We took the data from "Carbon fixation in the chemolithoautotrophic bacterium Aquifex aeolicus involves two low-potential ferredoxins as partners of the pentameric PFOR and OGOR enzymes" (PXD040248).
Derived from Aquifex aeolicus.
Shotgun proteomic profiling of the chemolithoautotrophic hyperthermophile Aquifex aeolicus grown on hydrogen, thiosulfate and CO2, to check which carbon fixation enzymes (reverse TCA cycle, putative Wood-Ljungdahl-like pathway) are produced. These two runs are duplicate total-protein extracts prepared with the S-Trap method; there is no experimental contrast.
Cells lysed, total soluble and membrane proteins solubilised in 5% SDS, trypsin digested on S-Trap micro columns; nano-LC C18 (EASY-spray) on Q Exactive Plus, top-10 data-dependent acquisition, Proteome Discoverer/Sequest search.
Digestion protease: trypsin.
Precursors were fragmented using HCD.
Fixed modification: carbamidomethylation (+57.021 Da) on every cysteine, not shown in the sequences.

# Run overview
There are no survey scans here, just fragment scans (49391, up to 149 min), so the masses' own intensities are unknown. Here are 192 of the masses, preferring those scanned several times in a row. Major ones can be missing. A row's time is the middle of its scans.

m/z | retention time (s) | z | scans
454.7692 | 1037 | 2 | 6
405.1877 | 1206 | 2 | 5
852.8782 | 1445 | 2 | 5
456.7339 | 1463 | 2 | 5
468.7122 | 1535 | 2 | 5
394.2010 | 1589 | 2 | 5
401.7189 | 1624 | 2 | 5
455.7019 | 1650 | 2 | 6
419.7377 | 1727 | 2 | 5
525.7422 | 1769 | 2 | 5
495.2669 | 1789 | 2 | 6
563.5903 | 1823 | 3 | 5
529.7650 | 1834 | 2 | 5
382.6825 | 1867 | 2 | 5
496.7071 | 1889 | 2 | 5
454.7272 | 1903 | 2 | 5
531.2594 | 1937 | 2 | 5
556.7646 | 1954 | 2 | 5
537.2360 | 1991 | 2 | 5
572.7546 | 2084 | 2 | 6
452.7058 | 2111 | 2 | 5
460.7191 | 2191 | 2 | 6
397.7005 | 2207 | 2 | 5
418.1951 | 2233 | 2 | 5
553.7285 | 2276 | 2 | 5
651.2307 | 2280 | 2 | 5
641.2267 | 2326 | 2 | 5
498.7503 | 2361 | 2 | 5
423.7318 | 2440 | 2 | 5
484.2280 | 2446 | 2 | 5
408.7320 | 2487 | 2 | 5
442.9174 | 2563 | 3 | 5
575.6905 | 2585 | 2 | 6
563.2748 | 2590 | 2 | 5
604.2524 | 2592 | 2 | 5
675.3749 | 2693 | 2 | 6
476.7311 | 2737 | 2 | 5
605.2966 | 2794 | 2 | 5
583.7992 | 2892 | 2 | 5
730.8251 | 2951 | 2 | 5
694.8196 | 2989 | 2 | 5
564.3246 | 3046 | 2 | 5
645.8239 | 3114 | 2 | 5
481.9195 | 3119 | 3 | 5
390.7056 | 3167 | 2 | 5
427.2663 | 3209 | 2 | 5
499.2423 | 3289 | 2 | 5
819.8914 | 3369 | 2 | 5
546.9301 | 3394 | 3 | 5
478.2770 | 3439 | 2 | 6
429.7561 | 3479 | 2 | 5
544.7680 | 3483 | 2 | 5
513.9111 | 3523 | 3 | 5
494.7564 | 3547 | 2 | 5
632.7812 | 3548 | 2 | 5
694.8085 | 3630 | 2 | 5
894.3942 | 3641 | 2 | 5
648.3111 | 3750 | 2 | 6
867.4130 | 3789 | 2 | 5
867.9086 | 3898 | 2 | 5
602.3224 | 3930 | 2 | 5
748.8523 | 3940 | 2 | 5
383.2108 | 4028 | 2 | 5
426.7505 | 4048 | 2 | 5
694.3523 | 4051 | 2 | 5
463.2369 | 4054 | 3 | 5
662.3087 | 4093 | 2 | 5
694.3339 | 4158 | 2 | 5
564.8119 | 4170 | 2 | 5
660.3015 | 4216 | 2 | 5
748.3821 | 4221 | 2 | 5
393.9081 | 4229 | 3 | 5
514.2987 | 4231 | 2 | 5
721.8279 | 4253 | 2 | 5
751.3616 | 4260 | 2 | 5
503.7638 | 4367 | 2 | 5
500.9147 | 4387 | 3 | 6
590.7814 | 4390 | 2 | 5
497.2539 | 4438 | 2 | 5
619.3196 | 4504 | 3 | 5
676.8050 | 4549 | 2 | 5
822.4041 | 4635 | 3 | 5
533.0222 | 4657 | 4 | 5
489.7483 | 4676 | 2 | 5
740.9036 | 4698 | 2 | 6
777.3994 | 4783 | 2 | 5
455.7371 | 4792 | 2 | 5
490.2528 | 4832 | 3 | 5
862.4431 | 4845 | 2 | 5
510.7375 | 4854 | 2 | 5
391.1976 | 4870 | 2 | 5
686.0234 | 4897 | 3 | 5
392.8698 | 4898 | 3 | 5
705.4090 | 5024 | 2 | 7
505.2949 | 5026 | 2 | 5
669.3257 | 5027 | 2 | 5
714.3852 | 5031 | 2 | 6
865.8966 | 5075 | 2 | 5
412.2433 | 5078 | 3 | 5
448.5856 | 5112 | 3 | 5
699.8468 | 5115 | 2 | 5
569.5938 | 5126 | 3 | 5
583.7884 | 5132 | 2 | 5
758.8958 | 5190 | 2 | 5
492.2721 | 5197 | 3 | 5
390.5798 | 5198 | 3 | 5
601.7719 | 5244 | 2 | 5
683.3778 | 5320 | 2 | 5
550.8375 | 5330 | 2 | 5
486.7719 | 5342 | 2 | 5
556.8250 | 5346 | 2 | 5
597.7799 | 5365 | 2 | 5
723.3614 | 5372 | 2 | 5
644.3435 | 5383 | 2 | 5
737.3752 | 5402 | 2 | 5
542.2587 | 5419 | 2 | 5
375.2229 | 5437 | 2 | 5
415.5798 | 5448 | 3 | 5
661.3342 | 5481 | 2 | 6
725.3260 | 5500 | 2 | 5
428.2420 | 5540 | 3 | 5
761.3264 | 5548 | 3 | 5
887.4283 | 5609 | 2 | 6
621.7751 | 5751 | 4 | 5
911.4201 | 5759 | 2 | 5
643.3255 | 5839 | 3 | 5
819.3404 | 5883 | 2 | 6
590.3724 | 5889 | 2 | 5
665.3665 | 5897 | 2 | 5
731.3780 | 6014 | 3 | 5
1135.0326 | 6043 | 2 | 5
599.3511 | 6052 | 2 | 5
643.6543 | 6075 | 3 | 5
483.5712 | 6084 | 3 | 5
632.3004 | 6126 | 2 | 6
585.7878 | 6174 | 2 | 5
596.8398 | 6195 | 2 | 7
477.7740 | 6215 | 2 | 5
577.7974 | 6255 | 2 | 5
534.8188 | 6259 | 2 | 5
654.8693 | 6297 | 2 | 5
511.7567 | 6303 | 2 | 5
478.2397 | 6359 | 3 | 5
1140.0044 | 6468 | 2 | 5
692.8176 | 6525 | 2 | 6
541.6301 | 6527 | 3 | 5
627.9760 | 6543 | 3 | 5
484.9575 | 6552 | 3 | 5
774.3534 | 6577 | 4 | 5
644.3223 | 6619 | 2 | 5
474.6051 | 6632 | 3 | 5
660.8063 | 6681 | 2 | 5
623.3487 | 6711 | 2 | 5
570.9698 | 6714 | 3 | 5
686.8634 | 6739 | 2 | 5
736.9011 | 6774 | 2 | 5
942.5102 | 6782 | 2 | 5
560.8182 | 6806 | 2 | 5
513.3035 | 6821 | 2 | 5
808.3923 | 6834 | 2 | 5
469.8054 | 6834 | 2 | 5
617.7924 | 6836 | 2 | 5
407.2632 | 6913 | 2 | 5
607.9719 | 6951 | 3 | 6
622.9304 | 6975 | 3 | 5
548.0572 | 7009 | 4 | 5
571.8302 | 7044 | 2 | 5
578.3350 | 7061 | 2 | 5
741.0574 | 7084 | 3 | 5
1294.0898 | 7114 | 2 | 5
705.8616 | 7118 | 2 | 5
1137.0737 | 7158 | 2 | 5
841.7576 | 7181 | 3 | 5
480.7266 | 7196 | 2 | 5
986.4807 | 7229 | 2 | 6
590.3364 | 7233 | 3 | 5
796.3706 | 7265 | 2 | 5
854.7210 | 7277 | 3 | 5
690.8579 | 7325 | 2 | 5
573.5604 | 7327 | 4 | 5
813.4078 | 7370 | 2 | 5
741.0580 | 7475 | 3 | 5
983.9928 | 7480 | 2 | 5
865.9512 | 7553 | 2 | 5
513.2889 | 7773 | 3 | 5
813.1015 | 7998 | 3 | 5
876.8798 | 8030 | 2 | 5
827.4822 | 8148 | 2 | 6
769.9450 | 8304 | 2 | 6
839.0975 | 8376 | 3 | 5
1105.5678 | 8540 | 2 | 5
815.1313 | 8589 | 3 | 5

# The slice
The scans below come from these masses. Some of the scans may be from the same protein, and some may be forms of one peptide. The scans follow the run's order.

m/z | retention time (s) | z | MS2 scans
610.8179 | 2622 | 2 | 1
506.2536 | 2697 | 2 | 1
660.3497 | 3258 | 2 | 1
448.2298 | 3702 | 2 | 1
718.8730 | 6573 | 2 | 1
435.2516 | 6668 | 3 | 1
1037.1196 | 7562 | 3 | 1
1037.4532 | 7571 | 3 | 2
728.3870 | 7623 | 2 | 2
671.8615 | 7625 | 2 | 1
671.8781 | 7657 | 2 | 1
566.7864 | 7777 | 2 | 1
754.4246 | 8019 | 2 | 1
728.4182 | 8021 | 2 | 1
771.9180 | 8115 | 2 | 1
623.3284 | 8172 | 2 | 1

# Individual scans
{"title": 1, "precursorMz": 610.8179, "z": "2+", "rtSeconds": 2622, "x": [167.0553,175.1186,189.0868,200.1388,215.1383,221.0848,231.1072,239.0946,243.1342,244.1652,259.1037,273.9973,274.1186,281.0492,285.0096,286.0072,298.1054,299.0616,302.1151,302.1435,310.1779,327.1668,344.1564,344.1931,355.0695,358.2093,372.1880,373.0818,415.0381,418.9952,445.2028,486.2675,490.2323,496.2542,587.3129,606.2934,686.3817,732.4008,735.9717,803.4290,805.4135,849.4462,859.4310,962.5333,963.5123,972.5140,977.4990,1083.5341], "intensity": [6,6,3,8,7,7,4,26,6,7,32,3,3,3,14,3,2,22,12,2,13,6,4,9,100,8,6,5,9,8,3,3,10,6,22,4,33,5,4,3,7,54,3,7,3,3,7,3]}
First choice: SGNIYVTQNPK
Confidence: near certain
Source protein: Cyclic di-GMP-binding protein (aq_1400, O67400)
Identified fragments: 849.4462 y7; 686.3817 y6; 259.1037 b3; 587.3129 y5; 344.1931 a4; 358.2093 y3; 962.5333 y8; 244.1652 y2; 372.1880 b4; 344.1564 int(TQN); 231.1072 a3; 486.2675 y4

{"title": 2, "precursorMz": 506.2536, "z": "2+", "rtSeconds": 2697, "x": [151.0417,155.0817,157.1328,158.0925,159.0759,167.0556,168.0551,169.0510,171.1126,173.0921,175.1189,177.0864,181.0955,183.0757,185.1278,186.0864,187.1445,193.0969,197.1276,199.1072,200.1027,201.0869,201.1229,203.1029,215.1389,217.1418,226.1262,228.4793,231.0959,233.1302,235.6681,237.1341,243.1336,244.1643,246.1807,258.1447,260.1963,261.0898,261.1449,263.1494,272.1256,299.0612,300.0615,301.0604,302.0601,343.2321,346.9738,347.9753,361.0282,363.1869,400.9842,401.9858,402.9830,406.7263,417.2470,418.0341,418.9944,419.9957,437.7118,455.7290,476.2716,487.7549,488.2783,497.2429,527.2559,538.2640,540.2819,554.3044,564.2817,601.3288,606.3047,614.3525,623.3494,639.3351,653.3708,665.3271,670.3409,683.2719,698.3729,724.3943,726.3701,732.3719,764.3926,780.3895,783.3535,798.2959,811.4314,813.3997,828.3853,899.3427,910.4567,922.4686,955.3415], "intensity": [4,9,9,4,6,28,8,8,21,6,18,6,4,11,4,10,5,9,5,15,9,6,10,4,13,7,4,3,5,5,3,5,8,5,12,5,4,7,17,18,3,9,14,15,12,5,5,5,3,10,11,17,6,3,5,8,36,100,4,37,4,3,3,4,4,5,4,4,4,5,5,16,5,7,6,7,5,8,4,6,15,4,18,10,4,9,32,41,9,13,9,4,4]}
First choice: TPSSYLSEK
Confidence: near certain
Source protein: Cyclic di-GMP-binding protein (aq_1400, O67400)
Identified fragments: 813.3997 y7; 455.7290 y8^2; 171.1126 a2; 726.3701 y6; 199.1072 b2; 363.1869 y3; 910.4567 y8; 639.3351 y5; 258.1447 a3; 497.2429 precursor-H2O^2; 476.2716 y4; 181.0955 b2-H2O

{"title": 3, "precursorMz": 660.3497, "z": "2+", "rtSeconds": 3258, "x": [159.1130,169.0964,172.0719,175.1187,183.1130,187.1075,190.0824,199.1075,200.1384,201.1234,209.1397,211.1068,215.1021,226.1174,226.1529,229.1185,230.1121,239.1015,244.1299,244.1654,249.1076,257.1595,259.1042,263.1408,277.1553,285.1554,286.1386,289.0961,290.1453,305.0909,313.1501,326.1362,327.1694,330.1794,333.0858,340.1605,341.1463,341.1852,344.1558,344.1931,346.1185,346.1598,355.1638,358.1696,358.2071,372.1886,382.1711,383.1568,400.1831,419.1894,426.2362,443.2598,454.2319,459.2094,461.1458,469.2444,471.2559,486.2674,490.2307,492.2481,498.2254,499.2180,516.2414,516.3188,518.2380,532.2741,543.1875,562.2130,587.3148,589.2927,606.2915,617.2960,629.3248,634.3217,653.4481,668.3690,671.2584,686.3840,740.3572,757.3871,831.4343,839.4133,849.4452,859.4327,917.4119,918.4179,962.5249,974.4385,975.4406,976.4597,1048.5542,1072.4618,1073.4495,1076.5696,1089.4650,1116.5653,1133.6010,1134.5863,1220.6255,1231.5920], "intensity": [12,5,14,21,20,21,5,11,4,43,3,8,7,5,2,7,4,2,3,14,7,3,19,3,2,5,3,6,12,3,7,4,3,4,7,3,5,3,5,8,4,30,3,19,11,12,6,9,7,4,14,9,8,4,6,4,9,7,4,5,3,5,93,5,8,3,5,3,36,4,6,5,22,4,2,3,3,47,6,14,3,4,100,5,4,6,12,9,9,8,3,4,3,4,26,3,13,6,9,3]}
Compared with scan 1, this peptide measures about 99.06 Da heavier. Recurring here: scan 1's y2, y3, y4, y5, y6, y7 and y8. Shifted by that mass: that scan's b3 to 358.1696 (b4 here), b4 to 471.2559 (b5 here).
First choice: VSGNIYVTQNPK
Confidence: near certain
Source protein: Cyclic di-GMP-binding protein (aq_1400, O67400)
Identified fragments: 849.4452 y7; 686.3840 y6; 587.3148 y5; 187.1075 b2; 259.1042 int(SGN); 358.1696 b4; 244.1654 y2; 1133.6010 y10; 962.5249 y8; 159.1130 a2; 372.1886 int(SGNI); 358.2071 y3; 471.2559 b5; 1220.6255 y11; 443.2598 a5; 454.2319 b5-NH3; 486.2674 y4; 285.1554 int(GNI); 344.1558 int(TQN); 226.1174 b3-H2O; 492.2481 int(YVTQ); 617.2960 b6-NH3; 341.1463 b4-NH3; 169.0964 b2-H2O; 330.1794 a4; 634.3217 b6; 469.2444 y4-NH3; 1076.5696 y9; 1116.5653 y10-NH3; 341.1852 y3-NH3; 831.4343 y7-H2O; 340.1605 b4-H2O; 668.3690 y6-H2O; 244.1299 b3; 226.1529 y2-H2O

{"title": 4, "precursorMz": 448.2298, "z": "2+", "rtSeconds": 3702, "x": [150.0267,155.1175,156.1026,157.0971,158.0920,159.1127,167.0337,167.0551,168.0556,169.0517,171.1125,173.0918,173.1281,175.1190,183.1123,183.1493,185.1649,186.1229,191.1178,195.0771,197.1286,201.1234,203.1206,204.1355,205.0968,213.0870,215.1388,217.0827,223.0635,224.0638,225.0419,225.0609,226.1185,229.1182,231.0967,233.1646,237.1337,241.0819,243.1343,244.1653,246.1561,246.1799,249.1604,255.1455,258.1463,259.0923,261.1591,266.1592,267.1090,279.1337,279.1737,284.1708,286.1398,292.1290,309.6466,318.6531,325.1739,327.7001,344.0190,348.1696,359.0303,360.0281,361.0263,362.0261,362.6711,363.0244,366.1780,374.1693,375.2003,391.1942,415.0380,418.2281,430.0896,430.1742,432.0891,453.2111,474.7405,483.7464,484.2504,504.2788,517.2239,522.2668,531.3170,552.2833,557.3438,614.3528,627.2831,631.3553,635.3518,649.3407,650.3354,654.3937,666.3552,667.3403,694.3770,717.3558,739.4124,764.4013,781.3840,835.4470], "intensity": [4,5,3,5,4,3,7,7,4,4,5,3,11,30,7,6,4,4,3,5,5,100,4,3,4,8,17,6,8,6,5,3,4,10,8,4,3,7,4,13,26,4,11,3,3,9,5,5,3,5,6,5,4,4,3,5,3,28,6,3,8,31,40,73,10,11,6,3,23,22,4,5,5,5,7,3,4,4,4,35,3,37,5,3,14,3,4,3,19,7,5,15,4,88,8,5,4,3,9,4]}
First choice: DIYLSER
Confidence: long shot
Source protein: Cyclic di-GMP-binding protein (aq_1400, O67400), if the peptide is right
Identified fragments: 201.1234 a2; 667.3403 y5; 504.2788 y4; 175.1190 y1; 391.1942 y3; 229.1182 b2; 158.0920 y1-NH3; 374.1693 b3-H2O

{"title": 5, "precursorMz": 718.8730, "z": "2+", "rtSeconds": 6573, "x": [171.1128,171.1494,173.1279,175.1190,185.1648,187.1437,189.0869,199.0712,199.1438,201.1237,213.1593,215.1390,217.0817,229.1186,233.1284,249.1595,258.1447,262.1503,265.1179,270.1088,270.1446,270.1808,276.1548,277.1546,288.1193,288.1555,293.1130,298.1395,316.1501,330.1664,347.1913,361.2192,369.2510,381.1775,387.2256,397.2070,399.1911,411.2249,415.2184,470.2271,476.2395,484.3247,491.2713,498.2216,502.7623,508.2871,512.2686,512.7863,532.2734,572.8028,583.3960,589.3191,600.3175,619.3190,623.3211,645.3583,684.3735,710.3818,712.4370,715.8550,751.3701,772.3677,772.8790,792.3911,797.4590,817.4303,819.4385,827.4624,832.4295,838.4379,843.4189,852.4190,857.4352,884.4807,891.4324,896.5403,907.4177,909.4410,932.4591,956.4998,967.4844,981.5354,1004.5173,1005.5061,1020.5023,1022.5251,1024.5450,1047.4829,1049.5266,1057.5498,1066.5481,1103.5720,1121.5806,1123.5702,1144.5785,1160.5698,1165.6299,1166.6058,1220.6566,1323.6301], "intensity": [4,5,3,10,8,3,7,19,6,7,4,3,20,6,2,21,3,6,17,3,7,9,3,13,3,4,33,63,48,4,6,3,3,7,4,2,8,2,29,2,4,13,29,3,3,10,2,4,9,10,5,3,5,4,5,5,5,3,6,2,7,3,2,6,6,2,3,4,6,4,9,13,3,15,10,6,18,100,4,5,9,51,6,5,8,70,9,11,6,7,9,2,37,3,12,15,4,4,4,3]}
First choice: DTVVIGTQDFVSR
Confidence: near certain
Source protein: Cyclic di-GMP-binding protein (aq_1400, O67400)
Identified fragments: 909.4410 y8; 1022.5251 y9; 298.1395 b3-H2O; 316.1501 b3; 415.2184 b4; 217.0817 b2; 199.0712 b2-H2O; 852.4190 y7; 175.1190 y1; 508.2871 y4; 891.4324 y8-H2O; 270.1808 int(VIG); 185.1648 int(VI-CO); 751.3701 y6; 201.1237 int(TV); 189.0869 a2; 199.1438 int(VV); 262.1503 y2; 1004.5173 y9-H2O; 171.1494 int(VV-CO); 1005.5061 y9-NH3; 171.1128 int(IG); 288.1555 a3; 1220.6566 y11; 213.1593 int(VI); 387.2256 a4; 361.2192 y3; 502.7623 y9-H2O^2; 173.1279 int(TV-CO); 369.2510 int(VVIG); 397.2070 b4-H2O
Probable second peptide in the scan: IYIDDVEIEAEK (2+, m/z 718.86): 276.1548 y2; 277.1546 b2; 347.1913 y3; 589.3191 y5; 817.4303 y7; 932.4591 y8; 1047.4829 y9; 1160.5698 y10; 1323.6301 y11

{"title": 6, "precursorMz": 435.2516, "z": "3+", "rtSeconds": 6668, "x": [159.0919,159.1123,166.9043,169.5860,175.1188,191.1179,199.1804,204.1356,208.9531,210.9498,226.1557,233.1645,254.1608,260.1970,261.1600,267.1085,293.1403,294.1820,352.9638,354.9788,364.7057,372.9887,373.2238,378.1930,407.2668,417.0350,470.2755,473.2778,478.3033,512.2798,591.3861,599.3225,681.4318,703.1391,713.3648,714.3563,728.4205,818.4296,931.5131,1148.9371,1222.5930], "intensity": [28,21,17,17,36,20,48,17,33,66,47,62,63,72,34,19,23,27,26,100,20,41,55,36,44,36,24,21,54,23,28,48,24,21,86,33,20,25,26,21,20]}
First choice: KPFPENLAFLK
Confidence: near certain
Source protein: Cyclic di-GMP-binding protein (aq_1400, O67400)
Identified fragments: 713.3648 b6; 260.1970 y2; 373.2238 b3; 478.3033 y4; 599.3225 b5; 226.1557 b2; 407.2668 y3; 591.3861 y5; 931.5131 y8; 470.2755 b4; 204.1356 y3^2

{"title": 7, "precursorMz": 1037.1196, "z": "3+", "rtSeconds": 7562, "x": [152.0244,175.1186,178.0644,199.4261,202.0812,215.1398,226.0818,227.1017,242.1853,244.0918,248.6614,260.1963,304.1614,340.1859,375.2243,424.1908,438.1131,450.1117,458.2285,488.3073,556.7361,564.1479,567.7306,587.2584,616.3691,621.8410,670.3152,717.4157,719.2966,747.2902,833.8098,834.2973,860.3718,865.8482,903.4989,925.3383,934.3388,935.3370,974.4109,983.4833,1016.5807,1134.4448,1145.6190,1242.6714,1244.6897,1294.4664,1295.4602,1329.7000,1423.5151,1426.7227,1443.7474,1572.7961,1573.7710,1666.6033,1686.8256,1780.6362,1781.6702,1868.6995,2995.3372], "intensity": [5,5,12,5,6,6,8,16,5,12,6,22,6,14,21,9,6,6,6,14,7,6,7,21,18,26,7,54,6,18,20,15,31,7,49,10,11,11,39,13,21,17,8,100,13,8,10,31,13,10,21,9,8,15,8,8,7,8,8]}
First choice: ASQHYCINCCENENSPELWTQIDLK
Confidence: near certain
Source protein: Cyclic di-GMP-binding protein (aq_1400, O67400)
Identified fragments: 1242.6714 y10; 717.4157 y6; 903.4989 y7; 974.4109 b8; 860.3718 b7; 1329.7000 y11; 621.8410 y10^2; 260.1963 y2; 587.2584 b5; 1443.7474 y12; 375.2243 y3; 1016.5807 y8; 833.8098 b13^2; 747.2902 b6; 616.3691 y5; 1134.4448 b9; 227.1017 int(PE); 1666.6033 b13; 488.3073 y4; 340.1859 int(PEL); 1423.5151 b11; 244.0918 int(EN); 934.3388 b15^2; 1295.4602 b10+i; 1426.7227 y12-NH3; 925.3383 b15-H2O^2; 424.1908 b4; 1572.7961 y13; 1686.8256 y14; 1780.6362 b14; 226.0818 int(EN-H2O); 1145.6190 y9; 1294.4664 b10; 567.7306 b9^2; 450.1117 int(CCE); 202.0812 int(NS); 719.2966 a6; 242.1853 y2-H2O

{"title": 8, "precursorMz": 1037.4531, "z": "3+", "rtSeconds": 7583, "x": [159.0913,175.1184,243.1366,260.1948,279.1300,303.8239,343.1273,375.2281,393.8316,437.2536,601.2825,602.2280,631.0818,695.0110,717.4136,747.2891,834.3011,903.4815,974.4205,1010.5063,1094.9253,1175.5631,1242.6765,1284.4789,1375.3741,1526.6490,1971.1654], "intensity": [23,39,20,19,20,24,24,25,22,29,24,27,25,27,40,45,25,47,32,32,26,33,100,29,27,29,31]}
First choice: ASQHYCINCCENENSPELWTQIDLK selected as M+1
Confidence: very likely
Source protein: Cyclic di-GMP-binding protein (aq_1400, O67400)
Identified fragments: 1242.6765 y10; 903.4815 y7; 747.2891 b6; 717.4136 y6; 974.4205 b8; 1094.9253 b18-H2O^2; 375.2281 y3; 159.0913 Imm-W; 243.1366 int(EL); 260.1948 y2

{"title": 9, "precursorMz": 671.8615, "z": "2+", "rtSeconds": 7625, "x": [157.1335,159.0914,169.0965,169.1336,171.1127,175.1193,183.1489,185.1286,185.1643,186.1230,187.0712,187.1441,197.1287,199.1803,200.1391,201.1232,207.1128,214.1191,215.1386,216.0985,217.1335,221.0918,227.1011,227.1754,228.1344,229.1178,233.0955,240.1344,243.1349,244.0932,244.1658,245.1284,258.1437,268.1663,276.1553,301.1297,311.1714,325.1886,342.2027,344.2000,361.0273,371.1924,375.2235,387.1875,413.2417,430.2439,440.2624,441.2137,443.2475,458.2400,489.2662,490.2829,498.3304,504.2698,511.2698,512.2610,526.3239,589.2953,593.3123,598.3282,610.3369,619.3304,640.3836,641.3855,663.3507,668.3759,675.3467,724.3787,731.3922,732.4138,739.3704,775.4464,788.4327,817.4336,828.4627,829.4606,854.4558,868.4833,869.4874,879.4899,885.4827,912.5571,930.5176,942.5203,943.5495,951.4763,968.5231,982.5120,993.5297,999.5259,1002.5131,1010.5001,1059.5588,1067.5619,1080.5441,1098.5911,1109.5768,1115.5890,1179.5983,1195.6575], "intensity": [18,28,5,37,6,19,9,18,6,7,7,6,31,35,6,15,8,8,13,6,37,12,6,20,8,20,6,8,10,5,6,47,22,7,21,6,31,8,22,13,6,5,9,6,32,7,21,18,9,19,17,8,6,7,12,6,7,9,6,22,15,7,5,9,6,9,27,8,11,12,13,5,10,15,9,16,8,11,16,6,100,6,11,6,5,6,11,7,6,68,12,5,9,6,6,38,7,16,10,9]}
First choice: FPVNPLWNVEK
Confidence: near certain
Source protein: Cyclic di-GMP-binding protein (aq_1400, O67400)
Identified fragments: 885.4827 y7; 999.5259 y8; 245.1284 b2; 1098.5911 y9; 169.1336 int(PV-CO); 217.1335 a2; 197.1287 int(PV); 311.1714 int(PVN); 159.0914 Imm-W; 675.3467 y5; 258.1437 y2-H2O; 598.3282 y10^2; 276.1553 y2; 229.1178 int(VE); 458.2400 b4; 441.2137 b4-NH3; 489.2662 y4; 610.3369 int(PLWNV); 201.1232 int(VE-CO); 344.2000 b3; 511.2698 int(NPLW); 788.4327 y6; 668.3759 b6; 1195.6575 y10; 443.2475 y7^2; 375.2235 y3; 214.1191 int(VN); 325.1886 int(NPL); 854.4558 b7; 186.1230 int(VN-CO); 430.2439 a4; 663.3507 precursor-NH3^2; 1067.5619 b9; 301.1297 int(WN); 951.4763 b8-NH3; 640.3836 a6

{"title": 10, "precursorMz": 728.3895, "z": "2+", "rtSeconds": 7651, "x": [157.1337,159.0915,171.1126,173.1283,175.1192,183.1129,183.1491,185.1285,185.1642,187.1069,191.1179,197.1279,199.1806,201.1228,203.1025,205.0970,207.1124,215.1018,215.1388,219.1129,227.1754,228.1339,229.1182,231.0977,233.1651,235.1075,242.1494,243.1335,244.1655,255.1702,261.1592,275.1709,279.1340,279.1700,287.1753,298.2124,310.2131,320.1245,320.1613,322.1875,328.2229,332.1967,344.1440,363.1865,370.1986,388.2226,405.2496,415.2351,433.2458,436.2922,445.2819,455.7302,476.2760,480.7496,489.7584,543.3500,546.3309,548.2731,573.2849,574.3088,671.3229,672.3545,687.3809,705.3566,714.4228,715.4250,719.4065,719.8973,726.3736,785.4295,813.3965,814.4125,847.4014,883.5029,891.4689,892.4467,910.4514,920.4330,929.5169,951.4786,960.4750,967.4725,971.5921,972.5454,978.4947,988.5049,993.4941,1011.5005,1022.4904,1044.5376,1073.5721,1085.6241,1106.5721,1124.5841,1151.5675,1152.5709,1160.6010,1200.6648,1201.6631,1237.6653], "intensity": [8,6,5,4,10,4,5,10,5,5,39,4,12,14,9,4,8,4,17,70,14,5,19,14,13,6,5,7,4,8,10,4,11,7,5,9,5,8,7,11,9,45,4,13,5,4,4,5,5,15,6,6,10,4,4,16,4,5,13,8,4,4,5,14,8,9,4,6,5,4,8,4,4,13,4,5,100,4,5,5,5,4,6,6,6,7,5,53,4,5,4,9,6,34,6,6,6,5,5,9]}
Relative to scan 2, this peptide measures about 444.27 Da heavier. Recurring here: scan 2's y3, y4, y6, y7, y8 and y8^2.
First choice: AFILTPSSYLSEK
Confidence: near certain
Source protein: Cyclic di-GMP-binding protein (aq_1400, O67400)
Identified fragments: 910.4514 y8; 219.1129 b2; 1011.5005 y9; 332.1967 b3; 191.1179 a2; 1124.5841 y10; 215.1388 int(LT); 227.1754 int(IL); 201.1228 int(LS); 233.1651 int(FI-CO); 363.1865 y3; 199.1806 int(IL-CO); 261.1592 int(FI); 476.2760 y4; 328.2229 int(ILT); 1237.6653 y11; 813.3965 y7; 445.2819 b4; 455.7302 y8^2; 1106.5721 y10-H2O; 892.4467 y8-H2O; 726.3736 y6; 548.2731 int(PSSYL); 993.4941 y9-H2O; 310.2131 int(ILT-H2O); 546.3309 b5; 197.1279 int(LT-H2O); 173.1283 int(LS-CO); 183.1129 int(LS-H2O)

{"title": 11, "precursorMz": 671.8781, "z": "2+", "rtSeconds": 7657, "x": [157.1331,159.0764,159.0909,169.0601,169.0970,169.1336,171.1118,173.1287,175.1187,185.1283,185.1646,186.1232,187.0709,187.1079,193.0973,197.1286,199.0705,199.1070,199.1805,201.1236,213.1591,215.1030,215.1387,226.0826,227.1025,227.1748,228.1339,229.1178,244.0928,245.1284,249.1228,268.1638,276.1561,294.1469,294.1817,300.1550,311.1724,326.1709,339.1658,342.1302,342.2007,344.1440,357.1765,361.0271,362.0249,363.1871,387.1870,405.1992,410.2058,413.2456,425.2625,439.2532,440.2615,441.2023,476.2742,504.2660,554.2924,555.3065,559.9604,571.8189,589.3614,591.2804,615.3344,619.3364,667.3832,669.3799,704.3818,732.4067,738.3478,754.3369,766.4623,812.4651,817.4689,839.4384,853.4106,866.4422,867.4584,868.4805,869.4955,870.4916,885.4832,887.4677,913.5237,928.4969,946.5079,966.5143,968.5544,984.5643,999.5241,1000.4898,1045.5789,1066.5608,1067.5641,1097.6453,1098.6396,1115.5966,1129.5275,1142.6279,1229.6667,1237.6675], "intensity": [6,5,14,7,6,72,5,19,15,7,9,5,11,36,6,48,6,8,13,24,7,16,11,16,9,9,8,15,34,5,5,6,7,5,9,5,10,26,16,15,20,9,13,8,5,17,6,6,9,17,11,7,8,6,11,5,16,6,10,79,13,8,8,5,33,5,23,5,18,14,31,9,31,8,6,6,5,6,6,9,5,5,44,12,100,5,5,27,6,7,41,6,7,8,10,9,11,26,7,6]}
First choice: LSPVEIDILTDK
Confidence: near certain
Source protein: Cyclic di-GMP-binding protein (aq_1400, O67400)
Identified fragments: 946.5079 y8; 571.8189 y10^2; 1045.5789 y9; 817.4689 y7; 326.1709 int(PVE); 1142.6279 y10; 201.1236 b2; 704.3818 y6; 342.2007 int(VEI); 173.1287 a2; 363.1871 y3; 589.3614 y5; 928.4969 y8-H2O; 476.2742 y4; 615.3344 y11^2; 1229.6667 y11; 439.2532 int(PVEI)

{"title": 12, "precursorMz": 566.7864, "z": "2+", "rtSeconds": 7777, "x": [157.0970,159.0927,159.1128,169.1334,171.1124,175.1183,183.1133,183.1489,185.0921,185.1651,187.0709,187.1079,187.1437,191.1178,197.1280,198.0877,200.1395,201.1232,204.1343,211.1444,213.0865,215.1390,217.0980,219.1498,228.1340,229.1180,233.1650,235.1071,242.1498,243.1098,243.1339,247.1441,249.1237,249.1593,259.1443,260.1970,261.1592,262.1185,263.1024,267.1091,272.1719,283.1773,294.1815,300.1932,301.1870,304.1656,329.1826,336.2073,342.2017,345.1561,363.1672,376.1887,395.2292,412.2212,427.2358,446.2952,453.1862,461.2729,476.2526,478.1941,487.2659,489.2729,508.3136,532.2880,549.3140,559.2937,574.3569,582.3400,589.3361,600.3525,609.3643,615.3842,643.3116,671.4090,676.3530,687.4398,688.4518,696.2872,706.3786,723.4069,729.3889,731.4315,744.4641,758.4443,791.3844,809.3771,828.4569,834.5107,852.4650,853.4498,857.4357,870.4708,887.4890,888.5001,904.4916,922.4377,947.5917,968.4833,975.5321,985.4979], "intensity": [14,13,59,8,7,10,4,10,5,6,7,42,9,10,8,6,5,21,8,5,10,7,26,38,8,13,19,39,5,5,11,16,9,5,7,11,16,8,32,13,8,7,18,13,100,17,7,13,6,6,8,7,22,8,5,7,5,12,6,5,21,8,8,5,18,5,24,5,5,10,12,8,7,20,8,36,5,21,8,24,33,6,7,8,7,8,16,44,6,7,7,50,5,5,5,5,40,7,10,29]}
First choice: FDFNTLTFK
Confidence: near certain
Source protein: Cyclic di-GMP-binding protein (aq_1400, O67400)
Identified fragments: 870.4708 y7; 235.1071 a2; 263.1024 b2; 985.4979 y8; 723.4069 y6; 395.2292 y3; 294.1815 y2; 609.3643 y5; 508.3136 y4; 706.3786 y6-NH3; 968.4833 y8-NH3; 853.4498 y7-NH3; 852.4650 y7-H2O

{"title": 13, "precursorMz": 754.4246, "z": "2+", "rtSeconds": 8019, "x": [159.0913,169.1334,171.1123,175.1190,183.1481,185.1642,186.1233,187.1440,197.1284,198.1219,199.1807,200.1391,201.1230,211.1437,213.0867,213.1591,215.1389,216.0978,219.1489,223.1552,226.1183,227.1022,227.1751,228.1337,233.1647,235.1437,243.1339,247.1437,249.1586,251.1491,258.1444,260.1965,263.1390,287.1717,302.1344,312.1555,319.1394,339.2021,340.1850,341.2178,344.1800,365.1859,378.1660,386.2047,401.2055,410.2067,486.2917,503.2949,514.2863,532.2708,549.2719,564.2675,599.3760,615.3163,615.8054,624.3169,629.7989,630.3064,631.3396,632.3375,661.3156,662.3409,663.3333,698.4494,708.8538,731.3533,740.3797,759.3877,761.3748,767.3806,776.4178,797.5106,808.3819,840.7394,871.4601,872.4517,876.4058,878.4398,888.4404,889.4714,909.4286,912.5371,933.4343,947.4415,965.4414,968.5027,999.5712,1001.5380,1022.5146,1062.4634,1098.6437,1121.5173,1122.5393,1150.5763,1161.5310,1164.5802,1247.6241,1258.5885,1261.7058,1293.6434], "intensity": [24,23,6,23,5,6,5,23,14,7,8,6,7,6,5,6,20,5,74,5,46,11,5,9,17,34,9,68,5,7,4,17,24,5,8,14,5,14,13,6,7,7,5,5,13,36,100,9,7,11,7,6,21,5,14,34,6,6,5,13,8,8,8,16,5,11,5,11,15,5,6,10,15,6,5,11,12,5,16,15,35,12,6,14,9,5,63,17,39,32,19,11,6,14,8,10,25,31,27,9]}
First choice: FVYVSDVVLPEIK
Confidence: near certain
Source protein: Cyclic di-GMP-binding protein (aq_1400, O67400)
Identified fragments: 486.2917 y4; 219.1489 a2; 247.1437 b2; 999.5712 y9; 410.2067 b3; 1261.7058 y11; 599.3760 y5; 1098.6437 y10; 260.1965 y2; 698.4494 y6; 340.1850 int(LPE); 401.2055 int(VSDV); 912.5371 y8; 797.5106 y7; 302.1344 int(VSD)

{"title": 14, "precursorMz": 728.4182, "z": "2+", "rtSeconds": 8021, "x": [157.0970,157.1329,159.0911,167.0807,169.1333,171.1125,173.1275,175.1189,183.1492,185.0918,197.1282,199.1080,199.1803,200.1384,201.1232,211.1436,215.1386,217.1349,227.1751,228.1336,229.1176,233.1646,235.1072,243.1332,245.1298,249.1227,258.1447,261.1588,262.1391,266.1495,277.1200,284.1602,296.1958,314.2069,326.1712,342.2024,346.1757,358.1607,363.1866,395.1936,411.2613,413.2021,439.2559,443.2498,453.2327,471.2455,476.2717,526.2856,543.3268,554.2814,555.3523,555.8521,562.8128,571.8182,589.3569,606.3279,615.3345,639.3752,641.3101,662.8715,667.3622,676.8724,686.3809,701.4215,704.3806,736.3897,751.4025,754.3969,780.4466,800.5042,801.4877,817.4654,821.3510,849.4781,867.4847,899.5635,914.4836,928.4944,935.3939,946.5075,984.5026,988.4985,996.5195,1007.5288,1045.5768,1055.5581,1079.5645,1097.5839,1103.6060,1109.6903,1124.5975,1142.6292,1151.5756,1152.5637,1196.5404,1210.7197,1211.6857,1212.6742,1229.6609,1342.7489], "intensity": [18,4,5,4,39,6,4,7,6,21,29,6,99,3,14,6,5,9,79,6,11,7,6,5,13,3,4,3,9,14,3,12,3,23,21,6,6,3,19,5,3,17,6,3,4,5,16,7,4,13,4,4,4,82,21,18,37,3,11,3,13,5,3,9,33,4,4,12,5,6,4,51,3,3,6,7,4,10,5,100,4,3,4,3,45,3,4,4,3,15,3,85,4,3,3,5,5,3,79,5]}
Against scan 11, the neutral mass is about 113.08 Da heavier. Recurring here: scan 11's y6, y7, y8, y9, y10, y10^2, y11 and y11^2. Moved by the same mass: that scan's b2 to 314.2069 (b3 here).
First choice: LLSPVEIDILTDK
Confidence: near certain
Source protein: Cyclic di-GMP-binding protein (aq_1400, O67400)
Identified fragments: 946.5075 y8; 199.1803 a2; 1142.6292 y10; 571.8182 y10^2; 1229.6609 y11; 227.1751 b2; 817.4654 y7; 1045.5768 y9; 169.1333 int(PV-CO); 615.3345 y11^2; 704.3806 y6; 197.1282 int(PV); 314.2069 b3; 589.3569 y5; 185.0918 int(SP); 326.1712 int(PVE); 363.1866 y3; 157.0970 int(SP-CO); 606.3279 y11-H2O^2; 413.2021 int(SPVE); 476.2717 y4; 201.1232 int(LS); 266.1495 int(SPV-H2O); 667.3622 int(PVEIDI); 554.2814 int(PVEID); 284.1602 int(SPV); 229.1176 int(VE); 928.4944 y8-H2O; 262.1391 y2; 439.2559 int(PVEI); 867.4847 b8; 342.2024 int(VEI); 215.1386 int(LT); 243.1332 int(EI); 1342.7489 y12; 471.2455 int(EIDI); 562.8128 y10-H2O^2; 173.1275 int(LS-CO); 167.0807 int(SP-H2O); 639.3752 b6; 411.2613 b4; 662.8715 y12-H2O^2; 849.4781 b8-H2O; 296.1958 b3-H2O; 443.2498 int(DILT); 358.1607 int(EID)

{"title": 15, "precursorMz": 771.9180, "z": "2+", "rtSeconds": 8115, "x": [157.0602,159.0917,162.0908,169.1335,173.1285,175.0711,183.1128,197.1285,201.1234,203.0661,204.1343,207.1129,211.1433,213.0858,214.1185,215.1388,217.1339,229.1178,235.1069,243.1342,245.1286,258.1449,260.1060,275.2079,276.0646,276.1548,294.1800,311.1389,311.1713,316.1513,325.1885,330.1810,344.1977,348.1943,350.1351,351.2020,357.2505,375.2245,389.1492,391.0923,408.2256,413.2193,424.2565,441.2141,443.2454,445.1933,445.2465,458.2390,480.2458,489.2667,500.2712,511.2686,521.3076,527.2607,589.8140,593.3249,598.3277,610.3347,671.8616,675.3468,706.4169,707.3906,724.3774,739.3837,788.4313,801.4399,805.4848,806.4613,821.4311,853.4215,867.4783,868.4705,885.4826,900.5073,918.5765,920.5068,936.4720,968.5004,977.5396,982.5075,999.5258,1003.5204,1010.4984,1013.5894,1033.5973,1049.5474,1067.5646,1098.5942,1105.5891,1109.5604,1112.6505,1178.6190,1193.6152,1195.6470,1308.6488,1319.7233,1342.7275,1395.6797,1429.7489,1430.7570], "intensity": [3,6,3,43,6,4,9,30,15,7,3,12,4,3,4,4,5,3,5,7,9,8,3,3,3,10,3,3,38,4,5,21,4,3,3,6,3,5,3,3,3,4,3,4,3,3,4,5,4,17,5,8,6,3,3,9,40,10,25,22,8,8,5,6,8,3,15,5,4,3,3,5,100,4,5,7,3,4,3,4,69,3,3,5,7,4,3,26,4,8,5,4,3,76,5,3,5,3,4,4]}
Relative to scan 9, this peptide measures about 200.11 Da heavier. Shared peaks include that scan's y5, y6, y7, y7^2, y8, y9, y10 and y10^2. Moved by the same mass: scan 9's b2 to 445.2465 (b4 here).
First choice: LSFPVNPLWNVEK
Confidence: near certain
Source protein: Cyclic di-GMP-binding protein (aq_1400, O67400)
Identified fragments: 885.4826 y7; 1195.6470 y10; 999.5258 y8; 169.1335 int(PV-CO); 598.3277 y10^2; 311.1713 int(PVN); 197.1285 int(PV); 1098.5942 y9; 671.8616 y11^2; 675.3468 y5; 330.1810 b3-H2O; 489.2667 y4; 201.1234 b2; 207.1129 int(SF-CO); 610.3347 int(PLWNV); 276.1548 y2; 183.1128 b2-H2O; 245.1286 int(FP); 258.1449 y2-H2O; 788.4313 y6; 707.3906 int(PVNPLW); 511.2686 int(NPLW); 173.1285 a2; 159.0917 Imm-W; 521.3076 int(PVNPL); 217.1339 int(FP-CO); 235.1069 int(SF); 1342.7275 y11; 500.2712 y8^2; 325.1885 int(NPL); 458.2390 int(FPVN); 375.2245 y3; 1178.6190 y10-NH3; 445.2465 b4; 982.5075 y8-NH3; 211.1433 int(PL); 214.1185 int(VN); 344.1977 int(FPV); 1430.7570 y12+i; 1429.7489 y12; 443.2454 y7^2; 229.1178 int(VE); 408.2256 int(PVNP); 424.2565 int(VNPL); 589.8140 y10-NH3^2; 348.1943 b3; 867.4783 y7-H2O

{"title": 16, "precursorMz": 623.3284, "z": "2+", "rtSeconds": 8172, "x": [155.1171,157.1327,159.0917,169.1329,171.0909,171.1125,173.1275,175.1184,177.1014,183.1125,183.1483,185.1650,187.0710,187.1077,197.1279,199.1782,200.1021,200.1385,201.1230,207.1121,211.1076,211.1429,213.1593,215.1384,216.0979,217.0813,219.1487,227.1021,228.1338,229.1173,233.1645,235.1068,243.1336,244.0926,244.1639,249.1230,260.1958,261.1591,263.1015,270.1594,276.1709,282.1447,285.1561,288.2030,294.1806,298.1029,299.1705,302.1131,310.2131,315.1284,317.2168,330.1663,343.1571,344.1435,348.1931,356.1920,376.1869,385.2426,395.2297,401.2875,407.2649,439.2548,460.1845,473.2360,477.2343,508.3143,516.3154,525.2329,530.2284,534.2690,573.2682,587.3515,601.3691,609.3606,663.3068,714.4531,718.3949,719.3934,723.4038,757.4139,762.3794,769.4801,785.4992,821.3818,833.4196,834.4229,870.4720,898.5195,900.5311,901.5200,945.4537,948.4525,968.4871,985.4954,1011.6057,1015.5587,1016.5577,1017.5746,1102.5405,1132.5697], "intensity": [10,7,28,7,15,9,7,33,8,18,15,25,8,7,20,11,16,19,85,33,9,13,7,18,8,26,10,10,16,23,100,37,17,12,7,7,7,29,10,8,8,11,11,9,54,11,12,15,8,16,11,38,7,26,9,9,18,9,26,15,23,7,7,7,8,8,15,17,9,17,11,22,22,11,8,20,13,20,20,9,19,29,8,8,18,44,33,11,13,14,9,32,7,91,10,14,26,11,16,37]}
Relative to scan 12, the neutral mass is about 113.08 Da heavier. Shared peaks include that scan's y2, y3, y4, y5, y6, y7 and y8. Shifted by that mass: scan 12's b2 to 376.1869 (b3 here).
First choice: LFDFNTLTFK
Confidence: near certain
Source protein: Cyclic di-GMP-binding protein (aq_1400, O67400)
Identified fragments: 233.1645 a2; 985.4954 y8; 294.1806 y2; 1132.5697 y9; 870.4720 y7; 261.1591 b2; 395.2297 y3; 723.4038 y6; 833.4196 b7-H2O; 376.1869 b3; 609.3606 y5; 348.1931 a3; 508.3143 y4; 276.1709 y2-H2O

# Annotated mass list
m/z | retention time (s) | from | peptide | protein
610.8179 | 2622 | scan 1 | SGNIYVTQNPK | Cyclic di-GMP-binding protein (O67400)
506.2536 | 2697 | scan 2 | TPSSYLSEK | Cyclic di-GMP-binding protein (O67400)
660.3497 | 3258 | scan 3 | VSGNIYVTQNPK | Cyclic di-GMP-binding protein (O67400)
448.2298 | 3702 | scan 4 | DIYLSER (only a guess) | Cyclic di-GMP-binding protein (O67400), if the peptide is right
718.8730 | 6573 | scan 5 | DTVVIGTQDFVSR | Cyclic di-GMP-binding protein (O67400)
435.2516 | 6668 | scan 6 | KPFPENLAFLK | Cyclic di-GMP-binding protein (O67400)
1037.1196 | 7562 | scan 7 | ASQHYCINCCENENSPELWTQIDLK | Cyclic di-GMP-binding protein (O67400)
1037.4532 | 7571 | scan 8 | ASQHYCINCCENENSPELWTQIDLK selected as M+1 | Cyclic di-GMP-binding protein (O67400)
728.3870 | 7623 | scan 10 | AFILTPSSYLSEK | Cyclic di-GMP-binding protein (O67400)
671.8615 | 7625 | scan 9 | FPVNPLWNVEK | Cyclic di-GMP-binding protein (O67400)
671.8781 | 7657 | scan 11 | LSPVEIDILTDK | Cyclic di-GMP-binding protein (O67400)
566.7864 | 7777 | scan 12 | FDFNTLTFK | Cyclic di-GMP-binding protein (O67400)
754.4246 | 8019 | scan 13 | FVYVSDVVLPEIK | Cyclic di-GMP-binding protein (O67400)
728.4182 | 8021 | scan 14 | LLSPVEIDILTDK | Cyclic di-GMP-binding protein (O67400)
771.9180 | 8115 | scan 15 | LSFPVNPLWNVEK | Cyclic di-GMP-binding protein (O67400)
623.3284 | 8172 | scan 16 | LFDFNTLTFK | Cyclic di-GMP-binding protein (O67400)

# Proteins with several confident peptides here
- Scans 1, 2, 3, 5, 6, 7, 8, 9, 10, 11, 12, 13, 14, 15 and 16: 14 peptides of Cyclic di-GMP-binding protein (aq_1400, O67400). These scans cover residues 33-45, 94-128, 139-149, 157-169, 206-218, 224-235 and 258-283 of its 682 residues. Scan 4 may belong here too.